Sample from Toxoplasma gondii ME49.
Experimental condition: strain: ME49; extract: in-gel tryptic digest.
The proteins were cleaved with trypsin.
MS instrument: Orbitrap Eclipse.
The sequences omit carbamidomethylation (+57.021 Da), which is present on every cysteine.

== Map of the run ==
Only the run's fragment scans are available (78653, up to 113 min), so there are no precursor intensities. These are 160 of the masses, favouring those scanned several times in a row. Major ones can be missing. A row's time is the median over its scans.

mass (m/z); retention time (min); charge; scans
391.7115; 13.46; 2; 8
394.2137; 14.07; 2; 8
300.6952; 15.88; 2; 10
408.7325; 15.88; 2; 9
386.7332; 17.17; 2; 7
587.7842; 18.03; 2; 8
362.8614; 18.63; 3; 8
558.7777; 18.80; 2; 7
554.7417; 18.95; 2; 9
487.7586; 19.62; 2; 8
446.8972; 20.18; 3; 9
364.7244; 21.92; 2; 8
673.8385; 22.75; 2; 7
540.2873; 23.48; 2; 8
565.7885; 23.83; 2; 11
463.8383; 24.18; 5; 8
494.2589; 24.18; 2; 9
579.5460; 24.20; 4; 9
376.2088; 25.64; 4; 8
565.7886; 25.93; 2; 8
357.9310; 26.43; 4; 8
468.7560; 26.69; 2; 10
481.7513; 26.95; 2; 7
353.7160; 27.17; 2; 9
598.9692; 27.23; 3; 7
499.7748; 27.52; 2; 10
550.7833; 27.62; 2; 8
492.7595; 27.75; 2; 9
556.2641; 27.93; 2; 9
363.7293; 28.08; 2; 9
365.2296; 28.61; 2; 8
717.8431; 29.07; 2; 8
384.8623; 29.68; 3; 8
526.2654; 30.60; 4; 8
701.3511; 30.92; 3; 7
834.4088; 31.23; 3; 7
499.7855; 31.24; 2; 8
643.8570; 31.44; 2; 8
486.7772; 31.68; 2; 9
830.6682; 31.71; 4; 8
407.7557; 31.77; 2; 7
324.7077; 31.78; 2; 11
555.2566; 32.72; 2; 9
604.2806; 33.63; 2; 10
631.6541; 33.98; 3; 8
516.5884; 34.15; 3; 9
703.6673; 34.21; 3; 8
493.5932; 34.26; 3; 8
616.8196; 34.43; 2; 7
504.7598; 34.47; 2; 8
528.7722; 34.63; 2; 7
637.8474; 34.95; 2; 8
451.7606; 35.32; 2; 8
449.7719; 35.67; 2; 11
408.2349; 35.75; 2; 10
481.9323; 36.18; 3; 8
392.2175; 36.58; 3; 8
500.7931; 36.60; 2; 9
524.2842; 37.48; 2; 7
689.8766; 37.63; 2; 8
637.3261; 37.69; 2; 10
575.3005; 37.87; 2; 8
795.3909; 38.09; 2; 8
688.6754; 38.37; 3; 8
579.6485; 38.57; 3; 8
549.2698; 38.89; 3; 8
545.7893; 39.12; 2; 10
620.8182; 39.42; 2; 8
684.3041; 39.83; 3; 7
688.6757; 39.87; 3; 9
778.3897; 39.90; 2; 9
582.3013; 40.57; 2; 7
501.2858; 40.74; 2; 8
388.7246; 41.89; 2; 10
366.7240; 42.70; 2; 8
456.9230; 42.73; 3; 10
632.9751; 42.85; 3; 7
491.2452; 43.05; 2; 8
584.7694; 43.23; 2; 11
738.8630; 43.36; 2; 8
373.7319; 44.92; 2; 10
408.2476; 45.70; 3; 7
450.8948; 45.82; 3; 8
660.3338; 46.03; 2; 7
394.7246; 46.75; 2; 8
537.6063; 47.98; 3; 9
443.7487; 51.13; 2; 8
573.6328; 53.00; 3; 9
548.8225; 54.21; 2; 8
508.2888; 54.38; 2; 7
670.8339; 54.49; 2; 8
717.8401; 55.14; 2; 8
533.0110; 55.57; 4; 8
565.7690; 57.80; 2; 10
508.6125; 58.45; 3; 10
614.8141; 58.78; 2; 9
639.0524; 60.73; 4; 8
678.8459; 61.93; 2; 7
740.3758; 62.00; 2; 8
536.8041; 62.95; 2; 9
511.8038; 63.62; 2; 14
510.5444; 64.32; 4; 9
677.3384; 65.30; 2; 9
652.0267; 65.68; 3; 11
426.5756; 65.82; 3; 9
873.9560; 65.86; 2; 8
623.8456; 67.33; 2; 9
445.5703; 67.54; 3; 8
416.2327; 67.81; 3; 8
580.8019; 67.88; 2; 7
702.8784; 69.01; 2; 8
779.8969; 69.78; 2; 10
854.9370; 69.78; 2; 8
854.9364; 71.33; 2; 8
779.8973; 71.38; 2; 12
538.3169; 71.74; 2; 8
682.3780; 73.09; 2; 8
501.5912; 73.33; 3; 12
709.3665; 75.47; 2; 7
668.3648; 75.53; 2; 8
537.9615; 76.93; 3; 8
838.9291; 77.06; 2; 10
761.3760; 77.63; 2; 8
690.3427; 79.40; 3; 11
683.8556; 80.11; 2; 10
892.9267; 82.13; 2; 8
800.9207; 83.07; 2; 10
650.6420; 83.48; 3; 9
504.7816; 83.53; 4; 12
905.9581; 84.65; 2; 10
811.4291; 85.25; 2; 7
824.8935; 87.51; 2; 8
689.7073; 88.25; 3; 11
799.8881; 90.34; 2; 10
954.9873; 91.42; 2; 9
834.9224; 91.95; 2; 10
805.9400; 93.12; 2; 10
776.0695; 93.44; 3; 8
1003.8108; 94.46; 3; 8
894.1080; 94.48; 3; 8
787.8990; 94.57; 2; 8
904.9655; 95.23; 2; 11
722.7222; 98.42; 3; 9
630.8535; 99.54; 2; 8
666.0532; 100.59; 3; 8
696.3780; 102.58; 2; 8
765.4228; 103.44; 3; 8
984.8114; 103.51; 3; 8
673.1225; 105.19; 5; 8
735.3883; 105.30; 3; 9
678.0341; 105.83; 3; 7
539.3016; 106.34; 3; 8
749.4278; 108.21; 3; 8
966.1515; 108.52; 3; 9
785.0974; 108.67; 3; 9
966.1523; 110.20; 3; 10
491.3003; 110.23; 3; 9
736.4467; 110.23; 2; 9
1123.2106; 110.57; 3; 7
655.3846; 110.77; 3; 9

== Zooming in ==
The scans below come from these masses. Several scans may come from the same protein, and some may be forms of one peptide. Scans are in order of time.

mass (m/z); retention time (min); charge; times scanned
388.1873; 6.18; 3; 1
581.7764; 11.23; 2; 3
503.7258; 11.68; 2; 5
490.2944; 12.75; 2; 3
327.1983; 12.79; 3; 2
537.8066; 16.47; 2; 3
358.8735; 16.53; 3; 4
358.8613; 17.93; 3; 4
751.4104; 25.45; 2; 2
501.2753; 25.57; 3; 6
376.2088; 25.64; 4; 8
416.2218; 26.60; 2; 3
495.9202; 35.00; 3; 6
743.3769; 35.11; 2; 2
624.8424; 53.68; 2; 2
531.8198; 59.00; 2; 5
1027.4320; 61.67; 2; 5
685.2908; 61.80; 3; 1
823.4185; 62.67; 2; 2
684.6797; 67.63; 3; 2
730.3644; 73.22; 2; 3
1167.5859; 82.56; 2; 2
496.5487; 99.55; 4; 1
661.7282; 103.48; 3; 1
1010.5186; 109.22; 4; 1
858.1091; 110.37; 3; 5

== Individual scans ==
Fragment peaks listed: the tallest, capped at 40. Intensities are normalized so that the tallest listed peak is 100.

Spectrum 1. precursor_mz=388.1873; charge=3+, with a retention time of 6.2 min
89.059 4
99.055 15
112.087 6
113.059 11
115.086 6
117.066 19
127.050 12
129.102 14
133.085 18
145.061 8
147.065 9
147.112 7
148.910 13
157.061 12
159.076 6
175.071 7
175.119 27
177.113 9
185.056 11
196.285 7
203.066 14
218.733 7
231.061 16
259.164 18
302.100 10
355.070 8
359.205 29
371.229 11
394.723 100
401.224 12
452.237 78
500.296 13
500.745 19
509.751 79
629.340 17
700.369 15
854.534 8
Plausible peptides:
#1 GSDDAAEVSRR (confidence 99%)
Source protein: Rhoptry protein 4 (ROP4, Q5Y808)
Identified fragments: immonium R-NH3 112.087 | a2 117.066 | b2-H2O 127.050 | b2 145.061 | internal-SD-CO 175.071 | y1 175.119 | internal-SD-H2O 185.056 | internal-SD 203.066 | internal-DD 231.061 | y4(2+) 259.164 | internal-DDA 302.100 | y6(2+) 359.205 | y7(2+) 394.723 | y3-NH3 401.224 | y8(2+) 452.237 | y4-NH3 500.296 | y9-H2O(2+) 500.745 | y9(2+) 509.751 | y5-NH3 629.340 | y6-NH3 700.369

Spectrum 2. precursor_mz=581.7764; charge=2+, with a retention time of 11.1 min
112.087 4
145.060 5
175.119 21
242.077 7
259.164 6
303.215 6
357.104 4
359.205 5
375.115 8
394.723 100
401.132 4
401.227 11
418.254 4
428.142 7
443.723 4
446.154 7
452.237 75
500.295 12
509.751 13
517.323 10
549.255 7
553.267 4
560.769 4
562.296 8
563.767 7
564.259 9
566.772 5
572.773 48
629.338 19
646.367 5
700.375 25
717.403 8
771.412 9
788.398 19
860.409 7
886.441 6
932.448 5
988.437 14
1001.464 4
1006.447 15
The same neutral mass as scan 1, at another charge, but 5 min later. Shared peaks include that scan's b2, y1, y6(2+), y7(2+), y8(2+) and y9(2+).
Plausible peptides:
#1 GSDDAAEVSRR (confidence 99%)
Source protein: Rhoptry protein 4 (ROP4, Q5Y808)
Identified fragments: immonium R-NH3 112.087 | b2 145.060 | y1 175.119 | b3-H2O 242.077 | b4-H2O 357.104 | y6(2+) 359.205 | b4 375.115 | y7(2+) 394.723 | y3-NH3 401.227 | y3 418.254 | b5-H2O 428.142 | y8-NH3(2+) 443.723 | b5 446.154 | y8(2+) 452.237 | y4-NH3 500.295 | y9(2+) 509.751 | y4 517.323 | y10(2+) 553.267 | precursor-H2O(2+) 572.773 | y5-NH3 629.338 | y5 646.367 | y6-NH3 700.375 | y6 717.403 | y7-NH3 771.412 | y8-NH3 886.441 | b10 988.437 | y9-NH3 1001.464

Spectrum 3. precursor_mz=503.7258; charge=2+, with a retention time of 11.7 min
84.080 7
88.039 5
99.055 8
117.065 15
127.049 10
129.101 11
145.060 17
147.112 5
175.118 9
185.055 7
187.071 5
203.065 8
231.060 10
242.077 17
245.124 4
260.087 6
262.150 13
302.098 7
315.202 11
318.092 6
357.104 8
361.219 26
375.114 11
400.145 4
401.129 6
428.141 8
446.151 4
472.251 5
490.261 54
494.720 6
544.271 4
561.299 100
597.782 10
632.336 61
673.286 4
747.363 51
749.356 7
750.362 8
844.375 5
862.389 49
Compared with scan 2, the neutral mass is about 156.10 Da lighter. Recurring here: that scan's b2, b4, b5 and y1. Shifted by that mass: that scan's y3 to 262.150 (y2 here), y4 to 361.219 (y3 here), y5 to 490.261 (y4 here), y6 to 561.299 (y5 here).
Plausible peptides:
#1 GSDDAAEVSR (confidence 99%)
Source protein: Rhoptry protein 4 (ROP4, Q5Y808)
Identified fragments: immonium D 88.039 | a2 117.065 | b2-H2O 127.049 | b2 145.060 | y1 175.118 | internal-SD-H2O 185.055 | internal-DA 187.071 | internal-SD 203.065 | internal-DD 231.060 | b3-H2O 242.077 | y2-NH3 245.124 | b3 260.087 | y2 262.150 | internal-DDA 302.098 | internal-SDD 318.092 | b4-H2O 357.104 | y3 361.219 | b4 375.114 | b5-H2O 428.141 | b5 446.151 | y4-H2O 472.251 | y4 490.261 | precursor-H2O(2+) 494.720 | y5-NH3 544.271 | y5 561.299 | y6 632.336 | y7 747.363 | y8-H2O 844.375 | y8 862.389

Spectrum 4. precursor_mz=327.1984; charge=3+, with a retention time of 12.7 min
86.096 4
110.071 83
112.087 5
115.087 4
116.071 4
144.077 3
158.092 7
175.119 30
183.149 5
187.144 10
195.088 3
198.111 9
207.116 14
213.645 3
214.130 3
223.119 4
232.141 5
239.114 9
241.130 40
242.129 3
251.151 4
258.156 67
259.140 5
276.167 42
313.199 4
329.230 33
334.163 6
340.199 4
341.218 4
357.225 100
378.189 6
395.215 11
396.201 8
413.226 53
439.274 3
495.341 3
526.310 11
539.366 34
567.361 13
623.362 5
Plausible peptides:
#1 TRVPLHTR (confidence 99%)
Source protein: Rhoptry protein 4 (ROP4, Q5Y808)
Identified fragments: immonium L/I 86.096 | immonium H 110.071 | immonium R-NH3 112.087 | y1-NH3 158.092 | y1 175.119 | y3-H2O(2+) 198.111 | y3(2+) 207.116 | internal-HT 239.114 | b2-NH3 241.130 | internal-LH 251.151 | b2 258.156 | y2-NH3 259.140 | y2 276.167 | a3 329.230 | b3-NH3 340.199 | b3 357.225 | y3-H2O 395.215 | y3-NH3 396.201 | y3 413.226 | y4 526.310 | a5 539.366 | b5 567.361 | y5 623.362

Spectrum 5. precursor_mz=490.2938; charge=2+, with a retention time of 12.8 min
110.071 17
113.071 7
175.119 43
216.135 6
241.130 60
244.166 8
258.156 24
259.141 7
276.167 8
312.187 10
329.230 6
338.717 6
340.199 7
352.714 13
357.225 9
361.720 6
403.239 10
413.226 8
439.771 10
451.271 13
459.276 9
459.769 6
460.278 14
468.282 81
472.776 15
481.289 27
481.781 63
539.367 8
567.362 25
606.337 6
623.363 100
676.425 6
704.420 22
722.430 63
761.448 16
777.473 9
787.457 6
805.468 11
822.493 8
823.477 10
Same neutral mass as scan 4, in a different charge state and at about the same time. Recurring here: that scan's b2, b3, b5, y1, y2, y3 and y5.
Plausible peptides:
#1 TRVPLHTR (confidence 99%)
Source protein: Rhoptry protein 4 (ROP4, Q5Y808)
Identified fragments: immonium H 110.071 | y1 175.119 | b2-NH3 241.130 | b2 258.156 | y2-NH3 259.141 | y2 276.167 | y5(2+) 312.187 | a3 329.230 | b3-NH3 340.199 | b6(2+) 352.714 | b3 357.225 | y6(2+) 361.720 | b7(2+) 403.239 | y3 413.226 | y7(2+) 439.771 | precursor-H2O(2+) 481.289 | precursor-NH3(2+) 481.781 | a5 539.367 | b5 567.362 | y5-NH3 606.337 | y5 623.363 | a6 676.425 | b6 704.420 | y6 722.430 | a7 777.473 | b7-H2O 787.457 | b7 805.468

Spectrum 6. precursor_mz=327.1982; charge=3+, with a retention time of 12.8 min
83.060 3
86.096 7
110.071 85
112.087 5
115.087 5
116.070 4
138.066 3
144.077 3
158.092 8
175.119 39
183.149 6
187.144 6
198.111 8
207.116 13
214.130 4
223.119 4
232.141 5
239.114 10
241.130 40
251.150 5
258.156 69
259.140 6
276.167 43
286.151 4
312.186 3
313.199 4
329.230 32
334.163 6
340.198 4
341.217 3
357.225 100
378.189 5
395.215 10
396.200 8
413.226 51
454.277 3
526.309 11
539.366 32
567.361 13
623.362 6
Same neutral mass as scan 5, at another charge and at about the same time. Shared peaks include scan 5's b2, b3, b5, y1, y2, y3, y5 and y5(2+).
Plausible peptides:
#1 TRVPLHTR (confidence 99%)
Source protein: Rhoptry protein 4 (ROP4, Q5Y808)
Identified fragments: immonium L/I 86.096 | immonium H 110.071 | immonium R-NH3 112.087 | y1-NH3 158.092 | y1 175.119 | y3-H2O(2+) 198.111 | y3(2+) 207.116 | internal-HT 239.114 | b2-NH3 241.130 | internal-LH 251.150 | b2 258.156 | y2-NH3 259.140 | y2 276.167 | y5(2+) 312.186 | a3 329.230 | b3-NH3 340.198 | b3 357.225 | y3-H2O 395.215 | y3-NH3 396.200 | y3 413.226 | b4 454.277 | y4 526.309 | a5 539.366 | b5 567.361 | y5 623.362

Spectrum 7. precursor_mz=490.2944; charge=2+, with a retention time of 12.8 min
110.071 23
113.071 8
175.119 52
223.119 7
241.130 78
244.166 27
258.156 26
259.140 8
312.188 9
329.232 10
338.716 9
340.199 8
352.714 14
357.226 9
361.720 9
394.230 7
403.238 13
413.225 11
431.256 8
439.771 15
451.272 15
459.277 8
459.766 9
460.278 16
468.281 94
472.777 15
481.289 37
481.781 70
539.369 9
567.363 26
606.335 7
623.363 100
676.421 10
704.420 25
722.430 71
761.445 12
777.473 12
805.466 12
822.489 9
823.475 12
Same neutral mass as scan 4, in a different charge state and at about the same time. The peaks in common include that scan's b2, b3, b5, y1, y3 and y5.
Plausible peptides:
#1 TRVPLHTR (confidence 99%)
Source protein: Rhoptry protein 4 (ROP4, Q5Y808)
Identified fragments: immonium H 110.071 | y1 175.119 | b2-NH3 241.130 | b2 258.156 | y2-NH3 259.140 | y5(2+) 312.188 | a3 329.232 | b3-NH3 340.199 | b6(2+) 352.714 | b3 357.226 | y6(2+) 361.720 | b7-H2O(2+) 394.230 | b7(2+) 403.238 | y3 413.225 | y7-NH3(2+) 431.256 | y7(2+) 439.771 | precursor-H2O(2+) 481.289 | precursor-NH3(2+) 481.781 | a5 539.369 | b5 567.363 | y5-NH3 606.335 | y5 623.363 | a6 676.421 | b6 704.420 | y6 722.430 | a7 777.473 | b7 805.466

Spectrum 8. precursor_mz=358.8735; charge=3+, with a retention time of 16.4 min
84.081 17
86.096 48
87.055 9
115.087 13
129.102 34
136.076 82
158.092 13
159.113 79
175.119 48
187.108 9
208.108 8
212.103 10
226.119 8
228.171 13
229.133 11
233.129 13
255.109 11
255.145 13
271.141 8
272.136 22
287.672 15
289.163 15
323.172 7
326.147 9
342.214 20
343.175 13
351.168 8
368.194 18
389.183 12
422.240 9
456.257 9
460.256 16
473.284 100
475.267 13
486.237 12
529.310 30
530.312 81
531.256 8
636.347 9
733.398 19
Plausible peptides:
#1 VKNPYLANR (confidence 99%)
Source protein: Rhoptry protein 4 (ROP4, Q5Y808)
Identified fragments: immonium K-NH3 84.081 | immonium L/I 86.096 | immonium N 87.055 | immonium Y 136.076 | y1-NH3 158.092 | y1 175.119 | internal-NP 212.103 | b2 228.171 | y2-NH3 272.136 | y2 289.163 | b3 342.214 | y3-NH3 343.175 | b4-NH3 422.240 | y4-NH3 456.257 | y4 473.284 | y5 636.347 | y6 733.398

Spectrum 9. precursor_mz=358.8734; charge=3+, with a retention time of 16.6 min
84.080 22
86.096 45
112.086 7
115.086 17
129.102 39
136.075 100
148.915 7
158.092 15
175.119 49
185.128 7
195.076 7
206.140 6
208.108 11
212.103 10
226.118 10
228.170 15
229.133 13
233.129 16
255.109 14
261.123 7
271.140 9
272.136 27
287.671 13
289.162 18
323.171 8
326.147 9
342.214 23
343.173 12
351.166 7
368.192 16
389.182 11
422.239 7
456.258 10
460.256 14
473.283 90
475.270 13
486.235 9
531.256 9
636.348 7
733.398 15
Same precursor as scan 8 and at about the same time. The peaks in common include scan 8's b2, b3, y1, y2, y4, y5 and y6.
Plausible peptides:
#1 VKNPYLANR (confidence 98%)
Source protein: Rhoptry protein 4 (ROP4, Q5Y808)
Identified fragments: immonium K-NH3 84.080 | immonium L/I 86.096 | immonium R-NH3 112.086 | immonium Y 136.075 | y1-NH3 158.092 | y1 175.119 | internal-LA 185.128 | internal-NP 212.103 | b2 228.170 | internal-PY-CO 233.129 | internal-PY 261.123 | y2-NH3 272.136 | y2 289.162 | b3 342.214 | y3-NH3 343.173 | b4-NH3 422.239 | y4-NH3 456.258 | y4 473.283 | y5 636.348 | y6 733.398

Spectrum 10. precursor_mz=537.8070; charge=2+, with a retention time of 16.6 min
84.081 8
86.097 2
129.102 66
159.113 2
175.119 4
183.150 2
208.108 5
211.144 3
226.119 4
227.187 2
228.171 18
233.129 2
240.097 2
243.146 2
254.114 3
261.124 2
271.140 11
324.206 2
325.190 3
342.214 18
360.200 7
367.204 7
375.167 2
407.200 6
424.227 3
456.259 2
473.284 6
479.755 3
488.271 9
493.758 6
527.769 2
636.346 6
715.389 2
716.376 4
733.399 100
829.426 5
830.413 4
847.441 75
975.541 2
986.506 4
The same neutral mass as scan 8, at another charge and at about the same time. Recurring here: that scan's b2, b3, y1, y4, y5 and y6.
Plausible peptides:
#1 VKNPYLANR (confidence 99%)
Source protein: Rhoptry protein 4 (ROP4, Q5Y808)
Identified fragments: immonium K-NH3 84.081 | immonium L/I 86.097 | y1 175.119 | b2-NH3 211.144 | b2 228.171 | internal-PY-CO 233.129 | internal-KN 243.146 | internal-PY 261.124 | b3-H2O 324.206 | b3-NH3 325.190 | b3 342.214 | y3 360.200 | y6(2+) 367.204 | internal-NPY 375.167 | y7(2+) 424.227 | y4-NH3 456.259 | y4 473.284 | y8-NH3(2+) 479.755 | y8(2+) 488.271 | y5 636.346 | y6-NH3 716.376 | y6 733.399 | y7-NH3 830.413 | y7 847.441 | y8 975.541

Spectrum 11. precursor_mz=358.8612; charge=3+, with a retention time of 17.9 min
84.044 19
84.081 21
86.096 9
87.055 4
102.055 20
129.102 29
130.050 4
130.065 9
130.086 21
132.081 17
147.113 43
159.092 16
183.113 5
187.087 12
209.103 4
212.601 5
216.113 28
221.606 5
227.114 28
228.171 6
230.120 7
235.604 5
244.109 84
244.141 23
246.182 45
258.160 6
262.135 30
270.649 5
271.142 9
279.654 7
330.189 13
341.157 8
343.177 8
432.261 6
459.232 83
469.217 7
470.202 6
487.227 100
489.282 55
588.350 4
Plausible peptides:
#1 SRNEVGWVK (confidence 99%)
Source protein: Rhoptry protein 4 (ROP4, Q5Y808)
Identified fragments: immonium E-H2O 84.044 | immonium K-NH3 84.081 | immonium N 87.055 | immonium E 102.055 | y1-H2O 129.102 | y1-NH3 130.086 | y1 147.113 | immonium W 159.092 | internal-GW-CO 216.113 | b2-NH3 227.114 | y2-H2O 228.171 | b4-NH3(2+) 235.604 | internal-GW 244.109 | b2 244.141 | y2 246.182 | a3 330.189 | b3-NH3 341.157 | internal-VGW 343.177 | y3 432.261 | a4 459.232 | b4-H2O 469.217 | b4-NH3 470.202 | b4 487.227 | y4 489.282 | y5 588.350

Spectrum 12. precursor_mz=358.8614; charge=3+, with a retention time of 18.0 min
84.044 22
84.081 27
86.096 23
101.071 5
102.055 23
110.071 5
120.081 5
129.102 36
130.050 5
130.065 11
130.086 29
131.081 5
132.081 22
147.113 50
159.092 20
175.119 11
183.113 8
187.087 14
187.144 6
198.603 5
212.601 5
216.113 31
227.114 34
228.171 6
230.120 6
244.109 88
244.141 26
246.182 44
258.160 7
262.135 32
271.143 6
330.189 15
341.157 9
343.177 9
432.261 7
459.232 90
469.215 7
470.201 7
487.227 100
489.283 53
The same precursor as scan 11 and at about the same time. Shared peaks include scan 11's b2, b4, y1, y2, y3 and y4.
Plausible peptides:
#1 SRNEVGWVK (confidence 99%)
Source protein: Rhoptry protein 4 (ROP4, Q5Y808)
Identified fragments: immonium E-H2O 84.044 | immonium K-NH3 84.081 | immonium E 102.055 | y1-H2O 129.102 | y1-NH3 130.086 | y1 147.113 | immonium W 159.092 | internal-GW-CO 216.113 | b2-NH3 227.114 | y2-H2O 228.171 | internal-GW 244.109 | b2 244.141 | y2 246.182 | a3 330.189 | b3-NH3 341.157 | internal-VGW 343.177 | y3 432.261 | a4 459.232 | b4-H2O 469.215 | b4-NH3 470.201 | b4 487.227 | y4 489.283

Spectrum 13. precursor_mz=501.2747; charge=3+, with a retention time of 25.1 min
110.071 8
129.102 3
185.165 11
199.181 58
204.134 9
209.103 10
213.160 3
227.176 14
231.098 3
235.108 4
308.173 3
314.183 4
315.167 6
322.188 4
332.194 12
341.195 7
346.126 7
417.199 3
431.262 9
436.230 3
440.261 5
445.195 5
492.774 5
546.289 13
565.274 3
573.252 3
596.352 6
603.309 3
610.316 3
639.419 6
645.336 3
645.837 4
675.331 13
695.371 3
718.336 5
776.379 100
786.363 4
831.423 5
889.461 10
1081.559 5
Plausible peptides:
#1 LVAHLQDEGVVHGK (confidence 90%)
Source protein: Rhoptry protein 4 (ROP4, Q5Y808)
Identified fragments: immonium H 110.071 | y1-H2O 129.102 | a2 185.165 | y2 204.134 | b2 213.160 | y3 341.195 | y4 440.261 | y6 596.352 | y12(2+) 645.336 | y12(2+)+i 645.837 | y10 1081.559

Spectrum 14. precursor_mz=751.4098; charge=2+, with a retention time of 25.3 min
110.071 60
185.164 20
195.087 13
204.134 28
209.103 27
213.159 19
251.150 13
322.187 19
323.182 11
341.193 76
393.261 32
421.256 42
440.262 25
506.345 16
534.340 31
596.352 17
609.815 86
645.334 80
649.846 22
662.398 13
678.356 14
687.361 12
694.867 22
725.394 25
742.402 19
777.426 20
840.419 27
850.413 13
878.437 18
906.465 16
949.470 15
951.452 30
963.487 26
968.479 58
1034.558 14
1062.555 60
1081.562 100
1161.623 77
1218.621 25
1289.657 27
Same neutral mass as scan 13, at another charge and at about the same time. Shared peaks include that scan's b2, y2, y3, y4, y6, y10 and y12(2+).
Plausible peptides:
#1 LVAHLQDEGVVHGK (confidence 99%)
Source protein: Rhoptry protein 4 (ROP4, Q5Y808)
Identified fragments: immonium H 110.071 | a2 185.164 | internal-HG 195.087 | y2 204.134 | internal-AH 209.103 | b2 213.159 | internal-HL 251.150 | internal-AHL 322.187 | y3-H2O 323.182 | y3 341.193 | a4 393.261 | b4 421.256 | y4 440.262 | a5 506.345 | b5 534.340 | y6 596.352 | y11(2+) 609.815 | y12(2+) 645.334 | b12(2+) 649.846 | b6 662.398 | b13(2+) 678.356 | y13(2+) 694.867 | y7 725.394 | precursor-H2O(2+) 742.402 | b7 777.426 | y8 840.419 | b8 906.465 | y9-NH3 951.452 | b9 963.487 | y9 968.479 | a10 1034.558 | b10 1062.555 | y10 1081.562 | b11 1161.623 | y11 1218.621 | y12 1289.657

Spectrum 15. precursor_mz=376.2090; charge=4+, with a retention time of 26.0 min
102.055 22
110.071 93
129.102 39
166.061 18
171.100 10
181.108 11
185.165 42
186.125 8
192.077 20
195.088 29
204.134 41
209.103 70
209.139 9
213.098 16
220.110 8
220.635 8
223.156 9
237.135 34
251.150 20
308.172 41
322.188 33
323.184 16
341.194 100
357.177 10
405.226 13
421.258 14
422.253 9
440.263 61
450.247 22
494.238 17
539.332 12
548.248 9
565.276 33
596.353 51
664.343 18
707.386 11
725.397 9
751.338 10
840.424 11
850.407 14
Same neutral mass as scan 14, at another charge. Recurring here: scan 14's b4, y2, y3, y4, y6, y7 and y8.
Plausible peptides:
#1 LVAHLQDEGVVHGK (confidence 99%)
Source protein: Rhoptry protein 4 (ROP4, Q5Y808)
Identified fragments: immonium E 102.055 | immonium H 110.071 | y1-H2O 129.102 | y3(2+) 171.100 | internal-AH-CO 181.108 | a2 185.165 | y2-H2O 186.125 | internal-HG 195.088 | y2 204.134 | internal-AH 209.103 | internal-VH-CO 209.139 | y4(2+) 220.635 | internal-HL-CO 223.156 | internal-VH 237.135 | internal-HL 251.150 | internal-VAH 308.172 | internal-AHL 322.188 | y3-H2O 323.184 | y3 341.194 | internal-LQD 357.177 | b4 421.258 | y4-H2O 422.253 | y4 440.263 | internal-AHLQ 450.247 | internal-HLQD 494.238 | y5 539.332 | y6 596.353 | y7-H2O 707.386 | y7 725.397 | y8 840.424

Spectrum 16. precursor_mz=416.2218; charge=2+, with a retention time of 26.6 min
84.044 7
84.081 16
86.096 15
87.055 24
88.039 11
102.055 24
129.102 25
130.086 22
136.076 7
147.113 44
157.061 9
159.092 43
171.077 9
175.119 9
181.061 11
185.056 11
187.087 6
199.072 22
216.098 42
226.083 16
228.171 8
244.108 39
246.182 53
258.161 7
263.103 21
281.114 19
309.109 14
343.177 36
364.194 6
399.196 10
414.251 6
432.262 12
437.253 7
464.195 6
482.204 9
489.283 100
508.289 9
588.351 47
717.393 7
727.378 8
Against scan 11, this peptide measures about 243.13 Da lighter. The peaks in common include that scan's y1, y2, y3, y4 and y5.
Plausible peptides:
#1 NEVGWVK (confidence 99%)
Source protein: Rhoptry protein 4 (ROP4, Q5Y808)
Identified fragments: immonium E-H2O 84.044 | immonium K-NH3 84.081 | a1 87.055 | immonium E 102.055 | y1-H2O 129.102 | y1-NH3 130.086 | y1 147.113 | immonium W 159.092 | a2 216.098 | b2-H2O 226.083 | y2-H2O 228.171 | internal-GW 244.108 | y2 246.182 | internal-VGW 343.177 | y3-H2O 414.251 | y3 432.262 | y4 489.283 | y5 588.351 | y6 717.393

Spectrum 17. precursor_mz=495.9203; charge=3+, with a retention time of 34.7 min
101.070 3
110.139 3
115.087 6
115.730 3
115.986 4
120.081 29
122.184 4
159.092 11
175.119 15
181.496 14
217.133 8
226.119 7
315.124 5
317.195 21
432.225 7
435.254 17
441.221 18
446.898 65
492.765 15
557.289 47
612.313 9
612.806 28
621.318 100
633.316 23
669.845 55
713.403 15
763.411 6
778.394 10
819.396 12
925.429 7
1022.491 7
Plausible peptides:
#1 FPQEDRPLADAAR (confidence 99%)
Source protein: Rhoptry protein 4 (ROP4, Q5Y808)
Identified fragments: immonium Q 101.070 | immonium F 120.081 | y1 175.119 | a2 217.133 | internal-PQ 226.119 | y3 317.195 | y4 432.225 | y8(2+) 435.254 | y12(3+) 446.898 | y9(2+) 492.765 | y10(2+) 557.289 | y11-H2O(2+) 612.313 | y11-NH3(2+) 612.806 | y11(2+) 621.318 | y12(2+) 669.845 | y7 713.403

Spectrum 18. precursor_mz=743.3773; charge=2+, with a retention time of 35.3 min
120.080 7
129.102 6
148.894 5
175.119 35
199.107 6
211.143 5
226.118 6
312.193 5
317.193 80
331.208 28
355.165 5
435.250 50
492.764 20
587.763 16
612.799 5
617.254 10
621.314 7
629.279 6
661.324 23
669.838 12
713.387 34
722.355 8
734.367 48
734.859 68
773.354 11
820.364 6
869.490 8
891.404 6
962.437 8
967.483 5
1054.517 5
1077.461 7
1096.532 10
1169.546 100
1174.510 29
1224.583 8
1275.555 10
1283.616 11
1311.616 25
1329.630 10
Same neutral mass as scan 17, at another charge. Shared peaks include scan 17's y1, y3, y7, y8(2+), y9(2+), y11(2+) and y12(2+).
Plausible peptides:
#1 FPQEDRPLADAAR (confidence 99%)
Source protein: Rhoptry protein 4 (ROP4, Q5Y808)
Identified fragments: immonium F 120.080 | y1 175.119 | internal-PL 211.143 | internal-PQ 226.118 | y3 317.193 | y8(2+) 435.250 | y9(2+) 492.764 | y11-NH3(2+) 612.799 | b5 617.254 | y11(2+) 621.314 | y12-NH3(2+) 661.324 | y12(2+) 669.838 | y7 713.387 | precursor-H2O(2+) 734.367 | precursor-NH3(2+) 734.859 | b6 773.354 | y8 869.490 | y9-NH3 967.483 | b9 1054.517 | y10-NH3 1096.532 | b10 1169.546 | y11-NH3 1224.583 | b12 1311.616

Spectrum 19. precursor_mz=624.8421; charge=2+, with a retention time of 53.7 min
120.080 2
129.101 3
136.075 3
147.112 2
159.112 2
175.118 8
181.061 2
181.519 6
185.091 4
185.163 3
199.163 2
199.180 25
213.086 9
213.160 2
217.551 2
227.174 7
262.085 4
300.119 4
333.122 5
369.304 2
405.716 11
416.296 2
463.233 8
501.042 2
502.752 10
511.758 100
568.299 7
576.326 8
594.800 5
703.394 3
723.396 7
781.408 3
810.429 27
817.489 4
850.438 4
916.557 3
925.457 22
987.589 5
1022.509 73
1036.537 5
Plausible peptides:
#1 ILPDSFCLKR (confidence 99%)
Source protein: a variant or close relative of Rhoptry protein 4 (ROP4, Q5Y808)
Identified fragments: immonium F 120.080 | y1 175.118 | internal-PD-CO 185.091 | a2 199.180 | internal-PD 213.086 | b2 227.174 | internal-PDS 300.119 | y6(2+) 405.716 | y3 416.296 | y7(2+) 463.233 | y8-H2O(2+) 502.752 | y8(2+) 511.758 | y9(2+) 568.299 | y4 576.326 | y5 723.396 | y6 810.429 | y7 925.457 | y8 1022.509

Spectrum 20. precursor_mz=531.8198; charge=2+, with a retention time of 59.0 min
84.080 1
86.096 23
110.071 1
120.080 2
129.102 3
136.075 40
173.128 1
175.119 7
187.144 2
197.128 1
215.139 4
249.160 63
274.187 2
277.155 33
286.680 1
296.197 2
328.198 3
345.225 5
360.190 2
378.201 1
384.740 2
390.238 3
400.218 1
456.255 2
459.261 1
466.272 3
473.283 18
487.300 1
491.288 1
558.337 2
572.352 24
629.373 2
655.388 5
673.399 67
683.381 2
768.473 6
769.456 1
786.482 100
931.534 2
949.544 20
Plausible peptides:
#1 LYLTVQAVR (confidence 99%)
Source protein: Rhoptry protein 4 (ROP4, Q5Y808)
Identified fragments: immonium L/I 86.096 | immonium Y 136.075 | y1 175.119 | internal-LT-CO 187.144 | internal-LT-H2O 197.128 | internal-LT 215.139 | a2 249.160 | y2 274.187 | b2 277.155 | y5(2+) 286.680 | y3-NH3 328.198 | y3 345.225 | internal-YLT-H2O 360.190 | internal-YLT 378.201 | y7-H2O(2+) 384.740 | b3 390.238 | internal-TVQA 400.218 | y4-NH3 456.255 | y8-H2O(2+) 466.272 | y4 473.283 | b4 491.288 | y5 572.352 | y6-H2O 655.388 | y6 673.399 | y7-H2O 768.473 | y7-NH3 769.456 | y7 786.482 | y8-H2O 931.534 | y8 949.544

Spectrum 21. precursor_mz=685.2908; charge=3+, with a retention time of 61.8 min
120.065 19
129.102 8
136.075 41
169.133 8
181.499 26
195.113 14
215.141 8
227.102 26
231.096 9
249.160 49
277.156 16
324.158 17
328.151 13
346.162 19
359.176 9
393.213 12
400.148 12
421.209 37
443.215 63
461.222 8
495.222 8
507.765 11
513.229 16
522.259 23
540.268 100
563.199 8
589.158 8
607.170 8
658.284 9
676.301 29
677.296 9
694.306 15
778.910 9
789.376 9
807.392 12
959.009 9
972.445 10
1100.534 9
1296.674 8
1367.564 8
Plausible peptides:
#1 LYSGDGTLTGGDDDM[+15.9949]PPPET (confidence 90%)
Source protein: a variant or close relative of Rhoptry protein 4 (ROP4, Q5Y808)
Identified fragments: y1 120.065 | immonium Y 136.075 | internal-PP 195.113 | internal-TL 215.141 | internal-PE 227.102 | y2-H2O 231.096 | a2 249.160 | b2 277.156 | internal-PPE 324.158 | y3-H2O 328.151 | y3 346.162 | a4 393.213 | b4 421.209 | y4 443.215 | y5-H2O 522.259 | y5 540.268 | b7-H2O 676.301 | b7 694.306 | b8-H2O 789.376 | b8 807.392 | b14 1367.564

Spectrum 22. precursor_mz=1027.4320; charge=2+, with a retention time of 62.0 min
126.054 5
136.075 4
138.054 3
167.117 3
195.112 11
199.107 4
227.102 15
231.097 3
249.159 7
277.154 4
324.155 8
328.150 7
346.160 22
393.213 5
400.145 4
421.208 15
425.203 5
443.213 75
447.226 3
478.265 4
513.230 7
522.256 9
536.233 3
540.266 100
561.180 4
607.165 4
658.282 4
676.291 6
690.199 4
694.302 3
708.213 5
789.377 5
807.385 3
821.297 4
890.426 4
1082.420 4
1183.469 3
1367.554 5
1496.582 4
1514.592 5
The same neutral mass as scan 21, at another charge and at about the same time. Shared peaks include scan 21's b2, b4, b7, b8, b14, y3, y4 and y5.
Plausible peptides:
#1 LYSGDGTLTGGDDDM[+15.9949]PPPET (confidence 90%)
Source protein: a variant or close relative of Rhoptry protein 4 (ROP4, Q5Y808)
Identified fragments: immonium Y 136.075 | internal-PP-CO 167.117 | internal-PP 195.112 | internal-PE-CO 199.107 | internal-PE 227.102 | y2-H2O 231.097 | a2 249.159 | b2 277.154 | internal-PPE 324.155 | y3-H2O 328.150 | y3 346.160 | a4 393.213 | b4 421.208 | y4-H2O 425.203 | y4 443.213 | y5-H2O 522.256 | b5 536.233 | y5 540.266 | b7-H2O 676.291 | b7 694.302 | b8-H2O 789.377 | b8 807.385 | b9-H2O 890.426 | y11-CH4SO 1082.420 | y12-CH4SO 1183.469 | b14 1367.554 | b15-H2O 1496.582 | b15 1514.592

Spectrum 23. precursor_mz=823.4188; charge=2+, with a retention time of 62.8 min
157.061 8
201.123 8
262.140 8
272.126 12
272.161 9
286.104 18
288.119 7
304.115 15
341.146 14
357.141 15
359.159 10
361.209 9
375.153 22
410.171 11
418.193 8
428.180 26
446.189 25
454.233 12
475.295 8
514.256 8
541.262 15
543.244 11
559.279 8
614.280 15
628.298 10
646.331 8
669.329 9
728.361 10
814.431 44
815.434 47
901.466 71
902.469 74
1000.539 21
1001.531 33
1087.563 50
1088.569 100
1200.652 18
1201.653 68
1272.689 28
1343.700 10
Plausible peptides:
#1 SSEAALSVSPAGDIVDK (confidence 99%)
Source protein: Rhoptry protein 4 (ROP4, Q5Y808)
Identified fragments: b2-H2O 157.061 | internal-LS 201.123 | y2 262.140 | internal-EAA 272.126 | internal-ALS 272.161 | b3-H2O 286.104 | internal-SEA 288.119 | b3 304.115 | internal-PAGD 341.146 | b4-H2O 357.141 | internal-SEAA 359.159 | y3 361.209 | b4 375.153 | a5 418.193 | b5-H2O 428.180 | b5 446.189 | internal-PAGDI 454.233 | b6-H2O 541.262 | b6 559.279 | b7-H2O 628.298 | y8 814.431 | y9 901.466 | y9+i 902.469 | y10 1000.539 | y11 1087.563 | y12 1200.652

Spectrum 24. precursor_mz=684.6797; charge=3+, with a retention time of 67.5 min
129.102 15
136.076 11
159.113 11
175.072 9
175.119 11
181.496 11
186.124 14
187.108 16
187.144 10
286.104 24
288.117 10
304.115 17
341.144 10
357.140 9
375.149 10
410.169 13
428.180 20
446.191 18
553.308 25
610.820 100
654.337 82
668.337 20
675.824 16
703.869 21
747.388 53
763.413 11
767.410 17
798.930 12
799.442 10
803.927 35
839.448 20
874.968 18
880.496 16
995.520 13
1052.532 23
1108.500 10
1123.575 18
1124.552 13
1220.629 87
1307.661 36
Against scan 23, this peptide measures about 406.19 Da heavier. Recurring here: that scan's b3, b4 and b5. Moved by the same mass: scan 23's y2 to 668.337 (y5 here), y3 to 767.410 (y6 here), y8 to 1220.629 (y11 here), y9 to 1307.661 (y12 here).
Plausible peptides:
#1 SSEAALSVSPAGDIVDKYSR (confidence 99%)
Source protein: Rhoptry protein 4 (ROP4, Q5Y808)
Identified fragments: immonium Y 136.076 | internal-SV-CO 159.113 | b2 175.072 | y1 175.119 | internal-SV 187.108 | b3-H2O 286.104 | b3 304.115 | internal-PAGD 341.144 | b4-H2O 357.140 | b4 375.149 | b5-H2O 428.180 | b5 446.191 | y4 553.308 | y11(2+) 610.820 | y12(2+) 654.337 | y5 668.337 | y13(2+) 703.869 | y14(2+) 747.388 | y6 767.410 | y15(2+) 803.927 | y16(2+) 839.448 | y17(2+) 874.968 | y7 880.496 | y8 995.520 | y9 1052.532 | y10 1123.575 | y11 1220.629 | y12 1307.661

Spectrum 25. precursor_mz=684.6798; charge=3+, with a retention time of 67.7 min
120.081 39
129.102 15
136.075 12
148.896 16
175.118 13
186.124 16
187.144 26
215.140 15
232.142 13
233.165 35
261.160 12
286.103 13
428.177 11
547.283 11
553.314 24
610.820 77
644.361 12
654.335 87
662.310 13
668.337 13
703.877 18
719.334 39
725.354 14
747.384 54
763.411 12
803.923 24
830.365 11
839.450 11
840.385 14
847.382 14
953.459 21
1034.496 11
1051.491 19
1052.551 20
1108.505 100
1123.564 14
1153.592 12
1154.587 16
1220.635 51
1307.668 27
The same precursor as scan 24 and at about the same time. The peaks in common include that scan's y11, y11(2+), y12, y12(2+), y13(2+), y14(2+), y15(2+) and y16(2+).
Plausible peptides:
#1 SSEAALSVSPAGDIVDKYSR (confidence 99%)
Source protein: Rhoptry protein 4 (ROP4, Q5Y808)
Identified fragments: immonium Y 136.075 | y1 175.118 | b3-H2O 286.103 | b5-H2O 428.177 | y4 553.314 | y11(2+) 610.820 | y12(2+) 654.335 | y5 668.337 | y13(2+) 703.877 | y14(2+) 747.384 | y15(2+) 803.923 | y16(2+) 839.450 | y9 1052.551 | y10 1123.564 | y11 1220.635 | y12 1307.668

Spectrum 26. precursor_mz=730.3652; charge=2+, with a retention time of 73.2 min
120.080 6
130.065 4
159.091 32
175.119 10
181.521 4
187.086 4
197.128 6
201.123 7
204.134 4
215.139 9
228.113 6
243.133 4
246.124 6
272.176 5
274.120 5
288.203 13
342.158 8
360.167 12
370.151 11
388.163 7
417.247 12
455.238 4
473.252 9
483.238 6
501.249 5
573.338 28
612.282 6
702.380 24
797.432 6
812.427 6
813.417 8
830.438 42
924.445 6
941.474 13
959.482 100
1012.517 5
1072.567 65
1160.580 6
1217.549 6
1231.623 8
Plausible peptides:
#1 GGSWLEQEGVELR (confidence 99%)
Source protein: Rhoptry protein 4 (ROP4, Q5Y808)
Identified fragments: immonium W 159.091 | y1 175.119 | internal-LE-CO 215.139 | internal-LE 243.133 | internal-SW-CO 246.124 | internal-SW 274.120 | y2 288.203 | a4 360.167 | b4-H2O 370.151 | b4 388.163 | y3 417.247 | a5 473.252 | b5-H2O 483.238 | b5 501.249 | y5 573.338 | b6-H2O 612.282 | y6 702.380 | y7-H2O 812.427 | y7-NH3 813.417 | y7 830.438 | y8-H2O 941.474 | y8 959.482 | y9 1072.567

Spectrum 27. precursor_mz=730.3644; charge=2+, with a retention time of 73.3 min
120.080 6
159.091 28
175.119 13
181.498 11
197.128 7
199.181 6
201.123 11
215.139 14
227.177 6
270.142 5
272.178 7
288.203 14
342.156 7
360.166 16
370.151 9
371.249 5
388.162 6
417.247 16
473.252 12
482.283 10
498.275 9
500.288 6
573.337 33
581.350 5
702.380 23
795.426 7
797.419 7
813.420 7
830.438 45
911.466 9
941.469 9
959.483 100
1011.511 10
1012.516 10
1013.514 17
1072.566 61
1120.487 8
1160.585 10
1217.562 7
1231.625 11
Same precursor as scan 26 and at about the same time. Recurring here: scan 26's y1, y2, y3, y5, y6, y7, y8 and y9.
Plausible peptides:
#1 GGSWLEQEGVELR (confidence 99%)
Source protein: Rhoptry protein 4 (ROP4, Q5Y808)
Identified fragments: immonium W 159.091 | y1 175.119 | y2 288.203 | a4 360.166 | b4-H2O 370.151 | b4 388.162 | y3 417.247 | y5 573.337 | y6 702.380 | y7-NH3 813.420 | y7 830.438 | y8-H2O 941.469 | y8 959.483 | y9 1072.566

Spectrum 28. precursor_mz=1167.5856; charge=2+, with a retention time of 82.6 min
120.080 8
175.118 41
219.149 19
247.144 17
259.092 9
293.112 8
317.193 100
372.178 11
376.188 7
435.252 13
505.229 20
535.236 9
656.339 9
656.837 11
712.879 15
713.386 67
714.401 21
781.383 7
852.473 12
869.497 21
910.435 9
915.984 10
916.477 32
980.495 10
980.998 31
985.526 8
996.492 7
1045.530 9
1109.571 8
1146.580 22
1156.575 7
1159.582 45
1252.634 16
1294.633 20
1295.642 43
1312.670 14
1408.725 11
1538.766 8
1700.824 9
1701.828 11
Plausible peptides:
#1 FVEELYELPTEDRPLADAAR (confidence 99%)
Source protein: a variant or close relative of Rhoptry protein 4 (ROP4, Q5Y808)
Identified fragments: immonium F 120.080 | y1 175.118 | a2 219.149 | b2 247.144 | internal-EE 259.092 | internal-YE 293.112 | y3 317.193 | internal-EEL 372.178 | b3 376.188 | b4 505.229 | y12(2+) 656.339 | y12(2+)+i 656.837 | y13(2+) 712.879 | y7 713.386 | b6 781.383 | y8-NH3 852.473 | y8 869.497 | b7 910.435 | b15(2+) 916.477 | y12-NH3 1294.633 | b14-H2O 1700.824 | b14-NH3 1701.828

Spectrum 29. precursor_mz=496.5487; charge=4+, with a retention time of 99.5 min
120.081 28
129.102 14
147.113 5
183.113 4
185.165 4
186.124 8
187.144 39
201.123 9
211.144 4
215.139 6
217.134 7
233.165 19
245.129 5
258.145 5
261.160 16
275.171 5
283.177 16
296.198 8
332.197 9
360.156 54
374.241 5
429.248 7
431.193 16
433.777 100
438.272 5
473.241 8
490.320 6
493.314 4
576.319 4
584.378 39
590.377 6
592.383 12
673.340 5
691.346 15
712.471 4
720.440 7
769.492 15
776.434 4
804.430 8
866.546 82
Plausible peptides:
#1 FLAPFDLVTIPGKPLVQK (confidence 99%)
Source protein: Rhoptry protein 4 (ROP4, Q5Y808)
Identified fragments: immonium F 120.081 | y1-H2O 129.102 | y1 147.113 | internal-VT-H2O 183.113 | internal-GK 186.124 | internal-TI-CO 187.144 | internal-VT 201.123 | internal-IP 211.144 | internal-TI 215.139 | internal-PF-CO 217.134 | a2 233.165 | internal-PF 245.129 | y2-NH3 258.145 | b2 261.160 | y2 275.171 | internal-PGK 283.177 | b3 332.197 | internal-PFD 360.156 | y3 374.241 | b4 429.248 | internal-APFD 431.193 | y8(2+) 433.777 | internal-PLVQ 438.272 | internal-PFDL 473.241 | y9(2+) 490.320 | internal-PGKPL 493.314 | b5 576.319 | y5 584.378 | y11(2+) 590.377 | internal-PGKPLV 592.383 | b6-H2O 673.340 | b6 691.346 | y6 712.471 | y7 769.492 | a7 776.434 | b7 804.430 | y8 866.546

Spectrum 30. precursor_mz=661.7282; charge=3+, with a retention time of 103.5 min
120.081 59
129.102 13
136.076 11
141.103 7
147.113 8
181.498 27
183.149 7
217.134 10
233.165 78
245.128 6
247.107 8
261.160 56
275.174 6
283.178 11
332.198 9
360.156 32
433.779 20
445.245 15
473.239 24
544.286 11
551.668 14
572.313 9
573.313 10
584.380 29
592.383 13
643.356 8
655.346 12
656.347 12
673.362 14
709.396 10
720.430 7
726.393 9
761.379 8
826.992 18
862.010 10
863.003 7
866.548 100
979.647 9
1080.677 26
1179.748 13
Same neutral mass as scan 29, at another charge, but 4 min later. Shared peaks include scan 29's b2, b3, y1, y2, y5, y8 and y8(2+).
Plausible peptides:
#1 FLAPFDLVTIPGKPLVQK (confidence 99%)
Source protein: Rhoptry protein 4 (ROP4, Q5Y808)
Identified fragments: immonium F 120.081 | y1-H2O 129.102 | y1 147.113 | internal-PF-CO 217.134 | a2 233.165 | internal-PF 245.128 | b2 261.160 | y2 275.174 | internal-PGK 283.178 | b3 332.198 | internal-PFD 360.156 | y8(2+) 433.779 | internal-PFDL 473.239 | internal-PFDLV 572.313 | y5 584.380 | internal-PGKPLV 592.383 | internal-PFDLVT 673.362 | y16(2+) 862.010 | y8 866.548 | y9 979.647 | y10 1080.677 | y11 1179.748

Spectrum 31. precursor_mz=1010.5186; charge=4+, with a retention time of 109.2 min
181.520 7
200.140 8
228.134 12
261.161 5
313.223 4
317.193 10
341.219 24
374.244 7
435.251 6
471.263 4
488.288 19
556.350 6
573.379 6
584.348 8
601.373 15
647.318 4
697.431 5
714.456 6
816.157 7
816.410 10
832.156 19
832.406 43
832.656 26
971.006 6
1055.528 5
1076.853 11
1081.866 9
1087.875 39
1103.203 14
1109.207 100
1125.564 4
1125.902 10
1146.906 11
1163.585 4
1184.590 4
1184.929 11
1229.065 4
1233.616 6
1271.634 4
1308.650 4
Plausible peptides:
#1 NLLFLLPPTHVDM[+15.9949]ETFVDEIGRFPQEDRPLADAAR (confidence 90%)
Source protein: Rhoptry protein 4 (ROP4, Q5Y808)
Identified fragments: a2 200.140 | b2 228.134 | internal-LF 261.161 | a3 313.223 | y3 317.193 | b3 341.219 | internal-LLF 374.244 | y8(2+) 435.251 | b4-NH3 471.263 | b4 488.288 | a5 573.379 | b5-NH3 584.348 | b5 601.373 | internal-PPTHVD 647.318 | b6-NH3 697.431 | b6 714.456 | y17(2+) 971.006 | y28(3+) 1076.853 | y29(3+) 1109.207 | y30(3+) 1146.906 | y31(3+) 1184.590 | y31(3+)+i 1184.929 | y32(3+) 1233.616

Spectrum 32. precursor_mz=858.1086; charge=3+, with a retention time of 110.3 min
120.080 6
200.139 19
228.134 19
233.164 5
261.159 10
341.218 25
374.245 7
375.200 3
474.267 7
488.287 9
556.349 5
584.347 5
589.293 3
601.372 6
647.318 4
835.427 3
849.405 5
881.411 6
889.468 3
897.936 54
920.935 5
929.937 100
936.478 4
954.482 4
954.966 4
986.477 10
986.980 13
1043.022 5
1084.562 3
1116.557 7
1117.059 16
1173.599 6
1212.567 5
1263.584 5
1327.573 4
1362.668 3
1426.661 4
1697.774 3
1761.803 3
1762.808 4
Compared with scan 31, this peptide measures about 1466.74 Da lighter. Shared peaks include that scan's b2, b3, b4 and b5.
Plausible peptides:
#1 NLLFLLPPTHVDM[+15.9949]ETFVDEIGR (confidence 99%)
Source protein: Rhoptry protein 4 (ROP4, Q5Y808)
Identified fragments: immonium F 120.080 | a2 200.139 | b2 228.134 | internal-LF-CO 233.164 | internal-LF 261.159 | b3 341.218 | internal-LLF 374.245 | y4 474.267 | b4 488.287 | b5-NH3 584.347 | y5 589.293 | b5 601.372 | internal-PPTHVD 647.318 | y7 835.427 | y15(2+) 881.411 | y16-CH4SO(2+) 897.936 | y16-H2O(2+) 920.935 | y16(2+) 929.937 | y8 936.478 | y17-CH4SO(2+) 954.482 | y17(2+) 986.477 | y17(2+)+i 986.980 | y18(2+) 1043.022 | y19-CH4SO(2+) 1084.562 | y19(2+) 1116.557 | y19(2+)+i 1117.059 | y10 1212.567 | y11-CH4SO 1263.584 | y11 1327.573 | y12 1426.661 | y15 1761.803 | y15+i 1762.808

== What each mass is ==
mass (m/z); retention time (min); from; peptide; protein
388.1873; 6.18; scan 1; GSDDAAEVSRR; ROP4
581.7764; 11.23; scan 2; GSDDAAEVSRR; ROP4
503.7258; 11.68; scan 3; GSDDAAEVSR; ROP4
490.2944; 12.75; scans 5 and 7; TRVPLHTR; ROP4
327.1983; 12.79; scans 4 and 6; TRVPLHTR; ROP4
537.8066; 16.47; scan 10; VKNPYLANR; ROP4
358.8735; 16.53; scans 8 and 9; VKNPYLANR; ROP4
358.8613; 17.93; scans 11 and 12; SRNEVGWVK; ROP4
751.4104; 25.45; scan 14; LVAHLQDEGVVHGK; ROP4
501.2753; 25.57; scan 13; LVAHLQDEGVVHGK; ROP4
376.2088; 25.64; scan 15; LVAHLQDEGVVHGK; ROP4
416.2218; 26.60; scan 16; NEVGWVK; ROP4
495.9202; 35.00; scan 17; FPQEDRPLADAAR; ROP4
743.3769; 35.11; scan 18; FPQEDRPLADAAR; ROP4
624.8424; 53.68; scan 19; ILPDSFCLKR; a variant or close relative of ROP4
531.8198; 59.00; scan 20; LYLTVQAVR; ROP4
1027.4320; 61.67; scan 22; LYSGDGTLTGGDDDM[+15.9949]PPPET; a variant or close relative of ROP4
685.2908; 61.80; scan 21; LYSGDGTLTGGDDDM[+15.9949]PPPET; a variant or close relative of ROP4
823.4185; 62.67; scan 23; SSEAALSVSPAGDIVDK; ROP4
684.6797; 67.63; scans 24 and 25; SSEAALSVSPAGDIVDKYSR; ROP4
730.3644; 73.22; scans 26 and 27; GGSWLEQEGVELR; ROP4
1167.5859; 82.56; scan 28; FVEELYELPTEDRPLADAAR; a variant or close relative of ROP4
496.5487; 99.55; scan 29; FLAPFDLVTIPGKPLVQK; ROP4
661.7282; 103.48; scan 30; FLAPFDLVTIPGKPLVQK; ROP4
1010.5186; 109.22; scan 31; NLLFLLPPTHVDM[+15.9949]ETFVDEIGRFPQEDRPLADAAR; ROP4
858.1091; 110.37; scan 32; NLLFLLPPTHVDM[+15.9949]ETFVDEIGR; ROP4

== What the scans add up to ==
- Scans 1, 2, 3, 4, 5, 6, 7, 8, 9, 10, 11, 12, 13, 14, 15, 16, 17, 18, 19, 20, 21, 22, 23, 24, 25, 26, 27, 28, 29, 30, 31 and 32: 18 peptides of Rhoptry protein 4 (ROP4, Q5Y808) or of its close relatives.